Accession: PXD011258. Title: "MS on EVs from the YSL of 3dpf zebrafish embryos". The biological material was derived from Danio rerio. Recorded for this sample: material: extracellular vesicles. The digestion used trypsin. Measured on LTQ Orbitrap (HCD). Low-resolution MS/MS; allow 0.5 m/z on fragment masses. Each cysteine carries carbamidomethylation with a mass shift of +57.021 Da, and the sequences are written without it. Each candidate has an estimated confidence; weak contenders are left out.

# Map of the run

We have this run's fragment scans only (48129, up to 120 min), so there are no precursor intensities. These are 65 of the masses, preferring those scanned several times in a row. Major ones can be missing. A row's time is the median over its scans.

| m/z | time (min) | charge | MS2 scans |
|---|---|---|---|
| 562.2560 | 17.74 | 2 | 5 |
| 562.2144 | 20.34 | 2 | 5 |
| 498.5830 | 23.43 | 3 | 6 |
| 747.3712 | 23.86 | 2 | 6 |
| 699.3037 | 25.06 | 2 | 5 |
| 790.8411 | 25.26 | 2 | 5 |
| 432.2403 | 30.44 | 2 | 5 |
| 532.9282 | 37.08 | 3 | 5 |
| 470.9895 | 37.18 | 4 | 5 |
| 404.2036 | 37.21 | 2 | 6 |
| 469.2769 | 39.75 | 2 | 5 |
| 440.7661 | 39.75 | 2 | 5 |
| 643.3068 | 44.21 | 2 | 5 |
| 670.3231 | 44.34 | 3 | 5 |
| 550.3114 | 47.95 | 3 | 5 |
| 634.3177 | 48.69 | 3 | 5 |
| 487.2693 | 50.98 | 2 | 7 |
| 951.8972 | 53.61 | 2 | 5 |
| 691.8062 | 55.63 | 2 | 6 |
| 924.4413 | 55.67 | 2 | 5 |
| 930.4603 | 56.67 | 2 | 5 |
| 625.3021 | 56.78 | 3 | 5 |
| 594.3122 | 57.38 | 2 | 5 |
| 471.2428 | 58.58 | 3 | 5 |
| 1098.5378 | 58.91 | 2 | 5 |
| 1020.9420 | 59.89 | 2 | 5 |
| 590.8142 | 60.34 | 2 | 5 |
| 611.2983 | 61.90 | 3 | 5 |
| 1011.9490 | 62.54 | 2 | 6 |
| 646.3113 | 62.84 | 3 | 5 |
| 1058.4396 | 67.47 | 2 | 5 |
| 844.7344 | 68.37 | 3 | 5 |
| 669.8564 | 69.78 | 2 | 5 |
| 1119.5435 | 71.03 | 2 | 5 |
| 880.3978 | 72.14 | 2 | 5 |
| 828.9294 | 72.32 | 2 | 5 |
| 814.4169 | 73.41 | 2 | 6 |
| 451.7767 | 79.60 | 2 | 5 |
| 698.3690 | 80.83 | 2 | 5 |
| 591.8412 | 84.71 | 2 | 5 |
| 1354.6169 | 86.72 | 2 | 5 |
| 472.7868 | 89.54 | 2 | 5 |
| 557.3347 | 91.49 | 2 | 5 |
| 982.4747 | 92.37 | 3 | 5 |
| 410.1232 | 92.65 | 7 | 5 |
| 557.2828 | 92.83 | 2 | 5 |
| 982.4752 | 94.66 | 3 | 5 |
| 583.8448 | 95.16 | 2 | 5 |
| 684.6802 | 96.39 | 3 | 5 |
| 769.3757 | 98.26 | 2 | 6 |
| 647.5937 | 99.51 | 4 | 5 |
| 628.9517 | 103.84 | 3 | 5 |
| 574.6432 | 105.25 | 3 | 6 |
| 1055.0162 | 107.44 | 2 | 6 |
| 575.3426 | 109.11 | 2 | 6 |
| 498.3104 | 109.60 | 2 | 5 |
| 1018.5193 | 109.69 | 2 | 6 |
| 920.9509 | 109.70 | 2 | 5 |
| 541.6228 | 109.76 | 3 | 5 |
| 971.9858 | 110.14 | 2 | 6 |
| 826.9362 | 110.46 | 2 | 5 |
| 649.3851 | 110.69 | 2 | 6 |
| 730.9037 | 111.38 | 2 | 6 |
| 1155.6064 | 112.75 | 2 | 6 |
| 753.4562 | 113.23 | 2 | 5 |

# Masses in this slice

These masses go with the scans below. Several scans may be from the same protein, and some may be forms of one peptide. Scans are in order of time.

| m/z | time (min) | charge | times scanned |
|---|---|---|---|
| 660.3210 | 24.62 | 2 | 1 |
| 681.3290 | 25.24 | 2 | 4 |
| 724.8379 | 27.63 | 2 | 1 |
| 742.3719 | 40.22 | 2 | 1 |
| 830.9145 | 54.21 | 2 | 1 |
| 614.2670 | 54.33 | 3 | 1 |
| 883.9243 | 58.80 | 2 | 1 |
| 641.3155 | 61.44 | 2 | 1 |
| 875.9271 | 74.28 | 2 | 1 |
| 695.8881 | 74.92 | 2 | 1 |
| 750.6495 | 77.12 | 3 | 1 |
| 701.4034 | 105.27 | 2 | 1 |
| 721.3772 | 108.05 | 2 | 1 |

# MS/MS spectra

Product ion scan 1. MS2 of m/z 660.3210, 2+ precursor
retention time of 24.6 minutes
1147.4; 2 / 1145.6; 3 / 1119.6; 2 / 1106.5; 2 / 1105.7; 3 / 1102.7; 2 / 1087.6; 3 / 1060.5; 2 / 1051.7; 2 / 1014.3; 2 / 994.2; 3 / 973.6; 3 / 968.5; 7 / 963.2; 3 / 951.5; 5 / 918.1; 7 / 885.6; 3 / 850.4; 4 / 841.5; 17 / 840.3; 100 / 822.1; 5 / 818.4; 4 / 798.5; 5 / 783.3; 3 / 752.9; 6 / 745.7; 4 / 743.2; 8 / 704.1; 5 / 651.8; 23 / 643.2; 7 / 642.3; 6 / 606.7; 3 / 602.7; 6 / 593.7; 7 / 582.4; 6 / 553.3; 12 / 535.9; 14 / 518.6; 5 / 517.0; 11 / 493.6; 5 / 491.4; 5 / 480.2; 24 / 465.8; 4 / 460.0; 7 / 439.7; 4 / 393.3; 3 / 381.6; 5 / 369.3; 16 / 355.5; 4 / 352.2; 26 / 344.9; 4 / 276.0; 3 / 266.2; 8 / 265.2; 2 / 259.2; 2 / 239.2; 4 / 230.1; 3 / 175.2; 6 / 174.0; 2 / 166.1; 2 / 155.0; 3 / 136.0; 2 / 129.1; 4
First choice: DVHQPPEDLNR
Reliability: 0.99
Fragment ions: 840.3 (y7) | 352.2 (b3) | 480.2 (b4) | 841.5 (y7+i) | 553.3 (y9(2+)) | 517.0 (y4) | 743.2 (y6) | 968.5 (y8) | 175.2 (y1) | 951.5 (y8-NH3) | 1145.6 (b10) | 1087.6 (y9-H2O)

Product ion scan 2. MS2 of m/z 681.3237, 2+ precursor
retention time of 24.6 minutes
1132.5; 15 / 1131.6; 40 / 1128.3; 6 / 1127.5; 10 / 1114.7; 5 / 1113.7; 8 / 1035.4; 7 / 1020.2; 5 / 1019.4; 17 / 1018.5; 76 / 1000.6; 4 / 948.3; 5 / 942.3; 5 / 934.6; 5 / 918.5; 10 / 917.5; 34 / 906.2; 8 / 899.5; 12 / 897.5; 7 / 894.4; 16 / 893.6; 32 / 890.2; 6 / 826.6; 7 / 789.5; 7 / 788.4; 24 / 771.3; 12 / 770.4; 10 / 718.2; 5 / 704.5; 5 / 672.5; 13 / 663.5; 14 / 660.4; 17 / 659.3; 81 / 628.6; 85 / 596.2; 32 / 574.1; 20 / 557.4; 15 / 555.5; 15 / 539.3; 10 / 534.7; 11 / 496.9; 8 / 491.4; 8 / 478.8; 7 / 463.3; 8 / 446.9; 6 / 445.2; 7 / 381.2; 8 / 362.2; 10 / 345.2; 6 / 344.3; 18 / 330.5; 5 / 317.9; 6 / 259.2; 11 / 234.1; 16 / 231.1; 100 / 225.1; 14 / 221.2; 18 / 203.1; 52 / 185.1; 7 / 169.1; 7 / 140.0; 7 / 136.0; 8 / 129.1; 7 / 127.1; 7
First choice: TELTEEPAEQSK
Reliability: 0.99
Fragment ions: 231.1 (b2) | 659.3 (y6) | 1018.5 (y9) | 203.1 (a2) | 1131.6 (y10) | 917.5 (y8) | 788.4 (y7) | 344.3 (b3) | 1019.4 (y9+i) | 660.4 (y6+i) | 234.1 (y2) | 557.4 (y10-H2O(2+)) | 1132.5 (y10+i) | 672.5 (p-H2O(2+)) | 771.3 (y7-NH3) | 362.2 (y3) | 770.4 (y7-H2O) | 918.5 (y8+i) | 491.4 (y4) | 1113.7 (y10-H2O) | 445.2 (b4) | 129.1 (y1-H2O) | 789.5 (y7+i) | 1114.7 (y10-H2O+i)

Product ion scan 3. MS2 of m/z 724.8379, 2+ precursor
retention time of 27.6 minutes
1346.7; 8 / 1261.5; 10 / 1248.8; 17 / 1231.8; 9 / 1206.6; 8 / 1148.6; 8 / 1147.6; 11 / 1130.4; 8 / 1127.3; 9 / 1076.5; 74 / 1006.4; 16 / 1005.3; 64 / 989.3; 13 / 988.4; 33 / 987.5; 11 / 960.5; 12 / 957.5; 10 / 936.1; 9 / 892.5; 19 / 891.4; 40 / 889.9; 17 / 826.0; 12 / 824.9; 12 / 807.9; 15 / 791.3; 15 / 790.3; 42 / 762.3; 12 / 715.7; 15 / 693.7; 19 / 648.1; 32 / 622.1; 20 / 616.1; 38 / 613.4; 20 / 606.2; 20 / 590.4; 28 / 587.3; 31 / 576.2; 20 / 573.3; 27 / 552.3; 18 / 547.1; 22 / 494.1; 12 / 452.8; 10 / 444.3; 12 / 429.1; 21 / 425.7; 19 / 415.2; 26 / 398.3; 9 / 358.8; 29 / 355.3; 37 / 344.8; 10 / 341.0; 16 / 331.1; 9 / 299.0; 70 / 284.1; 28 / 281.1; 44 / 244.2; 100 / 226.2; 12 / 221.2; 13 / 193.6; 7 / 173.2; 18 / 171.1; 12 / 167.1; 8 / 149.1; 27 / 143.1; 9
First choice: LSTAANTGQMDDPK
Reliability: 0.99
Fragment ions: 244.2 (y2) | 1076.5 (y10) | 1005.3 (y9) | 790.3 (y7) | 891.4 (y8) | 355.3 (b4-H2O) | 988.4 (y9-NH3) | 587.3 (y5-H2O) | 284.1 (b3-H2O) | 892.5 (y8+i) | 173.2 (a2) | 1006.4 (y9+i) | 791.3 (y7+i) | 989.3 (y9-NH3+i) | 226.2 (y2-H2O) | 444.3 (b5) | 1147.6 (y11) | 957.5 (b10-H2O) | 1130.4 (y11-NH3) | 1148.6 (y11+i)

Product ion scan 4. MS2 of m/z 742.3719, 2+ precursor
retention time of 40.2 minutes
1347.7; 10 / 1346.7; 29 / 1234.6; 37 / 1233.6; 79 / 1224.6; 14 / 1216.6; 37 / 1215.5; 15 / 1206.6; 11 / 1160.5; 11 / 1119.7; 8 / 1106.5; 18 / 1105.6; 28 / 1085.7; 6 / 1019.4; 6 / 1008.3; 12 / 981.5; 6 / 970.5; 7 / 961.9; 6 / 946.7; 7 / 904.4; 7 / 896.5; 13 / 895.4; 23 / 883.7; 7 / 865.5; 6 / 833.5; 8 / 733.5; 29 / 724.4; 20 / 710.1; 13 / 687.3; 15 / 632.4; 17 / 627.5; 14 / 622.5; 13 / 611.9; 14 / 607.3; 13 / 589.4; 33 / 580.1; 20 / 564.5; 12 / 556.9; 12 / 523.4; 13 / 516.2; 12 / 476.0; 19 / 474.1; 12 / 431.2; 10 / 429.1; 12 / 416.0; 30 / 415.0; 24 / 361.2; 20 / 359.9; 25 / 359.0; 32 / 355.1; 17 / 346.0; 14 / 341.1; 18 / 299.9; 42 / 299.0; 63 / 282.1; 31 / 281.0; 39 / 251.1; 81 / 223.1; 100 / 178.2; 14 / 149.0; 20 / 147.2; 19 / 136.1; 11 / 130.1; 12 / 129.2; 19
First choice: HIQSNAEDISELK
Reliability: 0.99
Fragment ions: 223.1 (a2) | 251.1 (b2) | 1233.6 (y11) | 1216.6 (y11-NH3) | 1234.6 (y11+i) | 589.4 (y5) | 733.5 (p-H2O(2+)) | 1346.7 (y12) | 1105.6 (y10) | 895.4 (b8) | 361.2 (b3-H2O) | 580.1 (b5) | 147.2 (y1) | 129.2 (y1-H2O) | 476.0 (y4) | 1106.5 (y10+i) | 687.3 (y6-NH3) | 1215.5 (y11-H2O) | 1224.6 (b11) | 896.5 (b8+i) | 1008.3 (b9) | 1206.6 (b11-H2O) | 1347.7 (y12+i) | 833.5 (y7) | 904.4 (y8)

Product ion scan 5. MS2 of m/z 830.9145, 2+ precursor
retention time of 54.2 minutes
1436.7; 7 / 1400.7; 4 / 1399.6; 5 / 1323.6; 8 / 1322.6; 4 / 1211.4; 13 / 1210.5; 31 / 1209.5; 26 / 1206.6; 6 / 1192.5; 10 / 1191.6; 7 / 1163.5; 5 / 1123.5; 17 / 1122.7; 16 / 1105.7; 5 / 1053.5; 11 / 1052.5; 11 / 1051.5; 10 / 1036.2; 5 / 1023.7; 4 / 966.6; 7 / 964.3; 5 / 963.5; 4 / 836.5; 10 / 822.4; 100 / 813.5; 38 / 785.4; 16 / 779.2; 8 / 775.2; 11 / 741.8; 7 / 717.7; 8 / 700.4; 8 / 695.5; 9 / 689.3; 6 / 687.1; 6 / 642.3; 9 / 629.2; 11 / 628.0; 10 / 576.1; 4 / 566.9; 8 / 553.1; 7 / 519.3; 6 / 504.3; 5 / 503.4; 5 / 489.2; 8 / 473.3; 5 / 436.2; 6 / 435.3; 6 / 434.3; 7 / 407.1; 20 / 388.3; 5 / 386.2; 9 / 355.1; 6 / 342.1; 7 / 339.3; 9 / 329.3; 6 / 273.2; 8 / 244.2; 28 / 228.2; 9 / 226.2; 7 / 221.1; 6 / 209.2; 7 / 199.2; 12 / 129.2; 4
First choice: QPLISASQTDMTGSPK
Reliability: 0.99
Fragment ions: 244.2 (y2) | 1209.5 (y12) | 1122.7 (y11) | 836.5 (y8) | 1192.5 (y12-NH3) | 1051.5 (y10) | 339.3 (b3) | 489.2 (y5) | 434.3 (b4-H2O) | 209.2 (b2-NH3) | 1191.6 (y12-H2O) | 388.3 (y4) | 1399.6 (b14-H2O) | 1023.7 (b10-H2O) | 1322.6 (y13)

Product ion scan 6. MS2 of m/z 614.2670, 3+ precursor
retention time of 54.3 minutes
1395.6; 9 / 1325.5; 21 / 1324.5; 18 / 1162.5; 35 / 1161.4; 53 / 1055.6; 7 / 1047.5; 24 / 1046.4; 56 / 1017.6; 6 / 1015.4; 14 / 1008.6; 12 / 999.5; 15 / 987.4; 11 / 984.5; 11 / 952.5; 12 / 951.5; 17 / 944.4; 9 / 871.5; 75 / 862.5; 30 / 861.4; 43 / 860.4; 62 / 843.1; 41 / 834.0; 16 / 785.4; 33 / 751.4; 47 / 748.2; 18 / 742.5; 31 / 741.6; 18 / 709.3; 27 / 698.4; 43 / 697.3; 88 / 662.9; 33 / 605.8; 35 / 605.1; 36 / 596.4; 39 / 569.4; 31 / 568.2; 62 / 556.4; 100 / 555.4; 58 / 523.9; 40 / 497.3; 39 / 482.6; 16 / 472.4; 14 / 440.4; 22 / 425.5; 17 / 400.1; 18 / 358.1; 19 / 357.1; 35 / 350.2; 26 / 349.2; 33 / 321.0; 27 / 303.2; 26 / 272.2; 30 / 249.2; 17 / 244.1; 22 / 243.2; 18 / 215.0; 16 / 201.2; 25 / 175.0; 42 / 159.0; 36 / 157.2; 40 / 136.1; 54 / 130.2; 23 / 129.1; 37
First choice: VGDSSAYDWYEAGHQR
Reliability: 0.99
Fragment ions: 697.3 (y6) | 871.5 (y15(2+)) | 568.2 (y5) | 860.4 (y7) | 1046.4 (y8) | 136.1 (imm(Y)) | 1161.4 (y9) | 861.4 (y7+i) | 175.0 (y1) | 843.1 (y14(2+)) | 523.9 (y8(2+)) | 157.2 (b2 or y1-H2O) | 497.3 (y4) | 129.1 (a2) | 159.0 (imm(W)) | 1162.5 (y9+i) | 662.9 (y10(2+)) | 349.2 (y6(2+)) | 785.4 (y13(2+)) | 569.4 (y5+i) | 272.2 (b3) | 303.2 (y2) | 1047.5 (y8+i) | 244.1 (a3) | 440.4 (y3) | 1324.5 (y10) | 249.2 (y4(2+)) | 482.6 (b9-H2O(2+) or b9-NH3(2+)) | 834.0 (b15(2+) or y14-H2O(2+)) | 1395.6 (y11)

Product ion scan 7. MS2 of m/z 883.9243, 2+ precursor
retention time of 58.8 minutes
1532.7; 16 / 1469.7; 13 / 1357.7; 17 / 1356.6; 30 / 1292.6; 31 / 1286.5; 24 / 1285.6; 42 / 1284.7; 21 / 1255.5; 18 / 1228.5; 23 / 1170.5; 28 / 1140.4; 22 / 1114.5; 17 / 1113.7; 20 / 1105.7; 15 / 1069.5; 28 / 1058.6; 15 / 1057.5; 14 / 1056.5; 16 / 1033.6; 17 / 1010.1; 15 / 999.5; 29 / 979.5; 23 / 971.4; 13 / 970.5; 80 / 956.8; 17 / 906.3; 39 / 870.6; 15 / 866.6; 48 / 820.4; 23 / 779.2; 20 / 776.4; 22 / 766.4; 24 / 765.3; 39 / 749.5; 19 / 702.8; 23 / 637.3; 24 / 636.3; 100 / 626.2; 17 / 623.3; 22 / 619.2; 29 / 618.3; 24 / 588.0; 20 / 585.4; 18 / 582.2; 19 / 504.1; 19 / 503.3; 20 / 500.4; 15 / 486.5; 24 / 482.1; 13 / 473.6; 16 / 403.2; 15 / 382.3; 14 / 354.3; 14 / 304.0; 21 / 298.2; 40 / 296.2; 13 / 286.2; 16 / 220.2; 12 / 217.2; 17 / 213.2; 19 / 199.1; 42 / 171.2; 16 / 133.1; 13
First choice: VVVITDAVSGM(ox)GSECAR
Reliability: 0.90
Fragment ions: 970.5 (y9) | 866.6 (b9-H2O) | 199.1 (b2) | 298.2 (b3) | 1356.6 (y13) | 1069.5 (y10) | 1140.4 (y11) | 1255.5 (y12) | 1357.7 (y13+i) | 171.2 (a2) | 1469.7 (y14) | 971.4 (y9+i)

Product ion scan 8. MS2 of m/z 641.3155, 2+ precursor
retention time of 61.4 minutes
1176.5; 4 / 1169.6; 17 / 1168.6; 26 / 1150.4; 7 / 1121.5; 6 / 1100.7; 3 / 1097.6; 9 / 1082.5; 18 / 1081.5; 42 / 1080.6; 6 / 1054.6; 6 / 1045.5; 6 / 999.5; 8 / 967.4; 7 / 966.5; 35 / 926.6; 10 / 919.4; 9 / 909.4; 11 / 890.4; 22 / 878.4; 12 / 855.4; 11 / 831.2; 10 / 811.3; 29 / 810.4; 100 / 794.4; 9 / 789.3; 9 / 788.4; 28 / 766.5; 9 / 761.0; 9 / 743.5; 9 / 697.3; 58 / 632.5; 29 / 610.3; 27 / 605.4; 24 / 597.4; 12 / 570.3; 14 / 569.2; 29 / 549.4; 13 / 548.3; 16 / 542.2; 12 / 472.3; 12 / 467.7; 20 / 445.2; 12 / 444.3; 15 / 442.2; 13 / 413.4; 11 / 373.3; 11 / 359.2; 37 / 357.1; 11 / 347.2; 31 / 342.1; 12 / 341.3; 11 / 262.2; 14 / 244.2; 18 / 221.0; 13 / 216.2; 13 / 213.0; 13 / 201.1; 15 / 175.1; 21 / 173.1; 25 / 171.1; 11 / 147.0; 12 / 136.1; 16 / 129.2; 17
First choice: LSDGVIQCSFR
Reliability: 0.99
Fragment ions: 810.4 (y6) | 697.3 (y5) | 1081.5 (y9) | 966.5 (y8) | 569.2 (y4) | 811.3 (y6+i) | 632.5 (p-H2O(2+)) | 1168.6 (y10) | 173.1 (a2) | 175.1 (y1) | 1082.5 (y9+i) | 1169.6 (y10+i) | 201.1 (b2) | 444.3 (a5) | 570.3 (y4+i) | 472.3 (b5) | 855.4 (b8-H2O) | 909.4 (y7) | 373.3 (b4) | 967.4 (y8+i) | 1150.4 (y10-H2O)

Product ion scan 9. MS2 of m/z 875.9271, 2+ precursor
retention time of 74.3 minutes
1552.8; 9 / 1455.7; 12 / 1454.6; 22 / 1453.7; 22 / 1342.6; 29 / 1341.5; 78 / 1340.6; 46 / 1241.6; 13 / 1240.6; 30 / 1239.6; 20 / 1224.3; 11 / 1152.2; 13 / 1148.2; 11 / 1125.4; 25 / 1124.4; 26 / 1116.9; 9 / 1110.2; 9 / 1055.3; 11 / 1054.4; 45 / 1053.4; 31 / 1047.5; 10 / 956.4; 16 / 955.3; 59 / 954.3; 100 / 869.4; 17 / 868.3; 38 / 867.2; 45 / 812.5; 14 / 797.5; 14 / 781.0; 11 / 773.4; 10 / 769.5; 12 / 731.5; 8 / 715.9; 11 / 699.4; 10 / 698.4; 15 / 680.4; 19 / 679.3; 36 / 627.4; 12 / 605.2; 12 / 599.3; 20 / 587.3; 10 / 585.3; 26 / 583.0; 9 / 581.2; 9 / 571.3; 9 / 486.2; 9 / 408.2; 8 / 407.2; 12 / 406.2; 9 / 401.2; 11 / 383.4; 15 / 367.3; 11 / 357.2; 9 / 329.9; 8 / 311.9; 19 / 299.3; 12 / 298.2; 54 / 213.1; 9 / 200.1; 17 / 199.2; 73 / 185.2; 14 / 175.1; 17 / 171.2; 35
Relative to scan 7, this peptide measures about 15.99 Da lighter. The peaks in common include that scan's b2 and b3. Moved by the same mass: that scan's y9 to 954.3, y10 to 1053.4, y11 to 1124.4, y12 to 1239.6, y13 to 1340.6.
First choice: VVVITDAVSGMGSECAR
Reliability: 0.99
Fragment ions: 954.3 (y9) | 199.2 (b2) | 955.3 (y9+i) | 298.2 (b3) | 1340.6 (y13) | 679.3 (y6) | 171.2 (a2) | 1053.4 (y10) | 1124.4 (y11) | 1453.7 (y14) | 1454.6 (y14+i) | 599.3 (a6) | 1239.6 (y12) | 175.1 (y1) | 383.4 (a4) | 698.4 (b7) | 797.5 (b8) | 627.4 (b6) | 769.5 (a8) | 605.2 (y5-NH3) | 406.2 (y3) | 1552.8 (y15)

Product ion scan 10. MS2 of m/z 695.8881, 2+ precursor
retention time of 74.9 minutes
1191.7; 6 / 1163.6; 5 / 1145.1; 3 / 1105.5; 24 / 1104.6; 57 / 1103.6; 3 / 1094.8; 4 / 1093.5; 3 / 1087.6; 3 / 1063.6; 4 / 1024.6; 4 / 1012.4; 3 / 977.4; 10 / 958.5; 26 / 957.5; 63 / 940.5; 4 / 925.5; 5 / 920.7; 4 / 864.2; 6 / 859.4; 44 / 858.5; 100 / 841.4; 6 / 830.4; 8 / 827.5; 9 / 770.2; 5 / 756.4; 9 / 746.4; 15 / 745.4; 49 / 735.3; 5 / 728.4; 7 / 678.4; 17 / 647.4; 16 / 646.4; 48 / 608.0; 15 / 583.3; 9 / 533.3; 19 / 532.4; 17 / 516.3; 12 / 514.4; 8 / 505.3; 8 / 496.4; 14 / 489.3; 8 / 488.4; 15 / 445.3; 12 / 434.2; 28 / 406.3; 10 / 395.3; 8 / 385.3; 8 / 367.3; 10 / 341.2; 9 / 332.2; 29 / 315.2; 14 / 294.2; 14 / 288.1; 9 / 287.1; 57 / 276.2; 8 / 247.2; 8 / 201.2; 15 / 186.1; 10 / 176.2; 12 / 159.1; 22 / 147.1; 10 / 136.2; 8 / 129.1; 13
First choice: TGQFVLVNSIQGK
Reliability: 0.99
Fragment ions: 858.5 (y8) | 957.5 (y9) | 287.1 (b3) | 1104.6 (y10) | 745.4 (y7) | 646.4 (y6) | 332.2 (y3) | 434.2 (b4) | 958.5 (y9+i) | 1105.5 (y10+i) | 159.1 (b2) | 533.3 (b5) | 532.4 (y5) | 647.4 (y6+i) | 746.4 (y7+i) | 608.0 (y11-H2O(2+)) | 129.1 (y1-H2O) | 445.3 (y4) | 516.3 (b5-NH3) | 186.1 (y2-H2O) | 147.1 (y1) | 406.3 (a4) | 514.4 (y5-H2O) | 505.3 (a5) | 940.5 (y9-NH3) | 1087.6 (y10-NH3)

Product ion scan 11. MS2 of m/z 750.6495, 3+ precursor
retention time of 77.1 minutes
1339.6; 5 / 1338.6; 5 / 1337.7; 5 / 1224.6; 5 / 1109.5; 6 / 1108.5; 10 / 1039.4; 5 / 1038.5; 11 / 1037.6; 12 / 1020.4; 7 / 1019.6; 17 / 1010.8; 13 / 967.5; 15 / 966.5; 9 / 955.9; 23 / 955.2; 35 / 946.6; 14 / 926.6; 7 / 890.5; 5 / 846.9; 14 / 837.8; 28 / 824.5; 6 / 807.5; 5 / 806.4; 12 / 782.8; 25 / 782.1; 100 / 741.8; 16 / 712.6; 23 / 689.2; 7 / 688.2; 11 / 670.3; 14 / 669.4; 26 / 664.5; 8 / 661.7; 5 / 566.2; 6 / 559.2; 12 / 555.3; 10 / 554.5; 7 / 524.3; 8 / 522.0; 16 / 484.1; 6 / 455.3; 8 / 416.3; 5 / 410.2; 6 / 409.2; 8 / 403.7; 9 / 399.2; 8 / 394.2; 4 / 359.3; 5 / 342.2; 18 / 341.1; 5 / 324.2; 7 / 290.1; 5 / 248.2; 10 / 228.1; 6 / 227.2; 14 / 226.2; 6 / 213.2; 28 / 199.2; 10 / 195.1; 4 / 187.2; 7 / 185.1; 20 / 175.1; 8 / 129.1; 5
First choice: DPEGCEPQNDAACHFLSFR
Reliability: 0.99
Fragment ions: 782.1 (y13(2+)) | 955.2 (y16(2+)) | 213.2 (b2) | 669.4 (y5) | 955.9 (b17-H2O(2+)) | 712.6 (y18(3+)) | 185.1 (a2) | 342.2 (b3) | 1019.6 (y17(2+)) | 670.3 (y5+i) | 846.9 (y14(2+)) | 806.4 (y6) | 559.2 (b5) | 1037.6 (y8) | 688.2 (b6) | 1108.5 (y9) | 555.3 (y9(2+)) | 966.5 (y7) | 403.7 (y6(2+)) | 409.2 (y3) | 399.2 (b4) | 175.1 (y1) | 324.2 (b3-H2O) | 926.6 (y15(2+)) | 1109.5 (y9+i) | 1337.7 (y11) | 807.5 (y6+i) | 1338.6 (y11+i) | 195.1 (b2-H2O)

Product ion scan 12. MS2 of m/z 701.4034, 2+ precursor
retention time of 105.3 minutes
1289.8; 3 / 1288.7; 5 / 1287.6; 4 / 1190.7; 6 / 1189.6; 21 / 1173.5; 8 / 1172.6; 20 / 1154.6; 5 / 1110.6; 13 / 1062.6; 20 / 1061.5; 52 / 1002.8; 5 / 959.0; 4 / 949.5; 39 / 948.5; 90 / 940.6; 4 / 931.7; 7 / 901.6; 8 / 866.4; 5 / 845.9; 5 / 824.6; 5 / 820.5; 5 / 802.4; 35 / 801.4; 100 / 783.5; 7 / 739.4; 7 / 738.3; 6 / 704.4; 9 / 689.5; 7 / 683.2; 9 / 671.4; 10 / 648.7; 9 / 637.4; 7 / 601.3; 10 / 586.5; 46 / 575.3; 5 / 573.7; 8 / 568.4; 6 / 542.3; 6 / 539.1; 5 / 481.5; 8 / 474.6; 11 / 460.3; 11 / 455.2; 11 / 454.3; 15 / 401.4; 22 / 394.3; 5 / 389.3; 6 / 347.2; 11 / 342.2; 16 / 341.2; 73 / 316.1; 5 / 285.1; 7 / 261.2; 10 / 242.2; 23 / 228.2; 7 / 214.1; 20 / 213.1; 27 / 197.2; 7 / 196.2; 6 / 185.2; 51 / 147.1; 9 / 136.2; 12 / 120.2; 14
First choice: LVQIFPEDISLK
Reliability: 0.99
Fragment ions: 801.4 (y7) | 948.5 (y8) | 341.2 (b3) | 1061.5 (y9) | 185.2 (a2) | 586.5 (y10-H2O(2+)) | 949.5 (y8+i) | 802.4 (y7+i) | 213.1 (b2) | 242.2 (y2-H2O) | 401.4 (y7(2+)) | 1189.6 (y10) | 1062.6 (y9+i) | 1172.6 (y10-NH3) | 454.3 (b4) | 120.2 (imm(F)) | 474.6 (y8(2+)) | 347.2 (y3) | 460.3 (y4) | 601.3 (b5) | 704.4 (y6) | 147.1 (y1) | 1173.5 (y10-NH3+i) | 783.5 (y7-H2O) | 1190.7 (y10+i) | 575.3 (y5) | 1288.7 (y11) | 1289.8 (y11+i)

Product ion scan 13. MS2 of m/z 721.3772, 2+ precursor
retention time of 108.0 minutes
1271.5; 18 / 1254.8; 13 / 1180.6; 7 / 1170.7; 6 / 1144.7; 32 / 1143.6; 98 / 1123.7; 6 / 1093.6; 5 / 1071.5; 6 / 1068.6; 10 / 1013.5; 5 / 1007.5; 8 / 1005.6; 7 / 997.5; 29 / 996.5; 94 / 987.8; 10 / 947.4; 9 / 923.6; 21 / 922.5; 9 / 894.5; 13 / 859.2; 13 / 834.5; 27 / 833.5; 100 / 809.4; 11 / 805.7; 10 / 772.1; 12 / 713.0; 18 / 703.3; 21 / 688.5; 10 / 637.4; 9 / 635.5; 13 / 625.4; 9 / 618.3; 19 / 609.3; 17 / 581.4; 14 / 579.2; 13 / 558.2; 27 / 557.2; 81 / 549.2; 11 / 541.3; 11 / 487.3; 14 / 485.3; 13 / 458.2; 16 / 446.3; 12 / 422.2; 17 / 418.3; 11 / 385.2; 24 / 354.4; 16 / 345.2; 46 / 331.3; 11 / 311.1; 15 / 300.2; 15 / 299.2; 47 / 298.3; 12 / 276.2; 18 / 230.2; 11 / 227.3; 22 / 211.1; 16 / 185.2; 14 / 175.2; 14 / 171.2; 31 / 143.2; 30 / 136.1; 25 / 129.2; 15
First choice: GIQFYLYPDLGR
Reliability: 0.99
Fragment ions: 833.5 (y7) | 1143.6 (y9) | 996.5 (y8) | 557.2 (y5) | 299.2 (b3) | 345.2 (y3) | 1144.7 (y9+i) | 171.2 (b2) | 143.2 (a2) | 997.5 (y8+i) | 558.2 (y5+i) | 834.5 (y7+i) | 136.1 (imm(Y)) | 703.3 (y6-NH3) | 1271.5 (y10) | 609.3 (b5) | 581.4 (a5) | 175.2 (y1) | 446.3 (b4) | 418.3 (a4)

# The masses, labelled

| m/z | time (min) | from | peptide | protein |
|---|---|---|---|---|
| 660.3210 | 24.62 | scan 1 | DVHQPPEDLNR | frrs1b |
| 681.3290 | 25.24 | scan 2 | TELTEEPAEQSK | Aspartyl/asparaginyl beta-hydroxylase isoform X3 (A0A2R8QJF6) |
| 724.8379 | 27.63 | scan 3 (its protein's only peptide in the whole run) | LSTAANTGQMDDPK | Solute carrier family 41 member 1 isoform X1 (A0AC58IMA0) (rests on one peptide) |
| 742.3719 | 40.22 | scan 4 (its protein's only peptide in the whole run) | HIQSNAEDISELK | tgoln2 (rests on one peptide) |
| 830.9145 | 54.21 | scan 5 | QPLISASQTDMTGSPK | frrs1b |
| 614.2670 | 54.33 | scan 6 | VGDSSAYDWYEAGHQR | Aspartyl/asparaginyl beta-hydroxylase isoform X3 (A0A2R8QJF6) |
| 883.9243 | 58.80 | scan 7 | VVVITDAVSGM(ox)GSECAR | dhrs7ca |
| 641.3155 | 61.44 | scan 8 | LSDGVIQCSFR | frrs1b |
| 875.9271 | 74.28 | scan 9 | VVVITDAVSGMGSECAR | dhrs7ca |
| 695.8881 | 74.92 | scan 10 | TGQFVLVNSIQGK | dhrs7ca |
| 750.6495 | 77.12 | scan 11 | DPEGCEPQNDAACHFLSFR | frrs1b |
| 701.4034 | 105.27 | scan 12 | LVQIFPEDISLK | Aspartyl/asparaginyl beta-hydroxylase isoform X3 (A0A2R8QJF6) |
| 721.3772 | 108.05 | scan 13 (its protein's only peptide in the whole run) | GIQFYLYPDLGR | slc6a13 (rests on one peptide) |

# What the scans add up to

- Scans 1, 5, 8 and 11: 4 peptides of Ferric-chelate reductase 1 (frrs1b, A0AC58IS14). These scans cover residues 210-228, 299-309, 311-321 and 348-363 of its 609 residues.
- Scans 2, 6 and 12: 3 peptides of Aspartyl/asparaginyl beta-hydroxylase isoform X3 (unm_hu7910, A0A2R8QJF6). These scans cover residues 152-163, 288-299 and 380-395 of its 600 residues.
- Scans 7, 9 and 10: 2 peptides of Dehydrogenase/reductase SDR family member 7C-A (dhrs7ca, A8E5C5). These scans cover residues 39-55 and 170-182 of its 324 residues.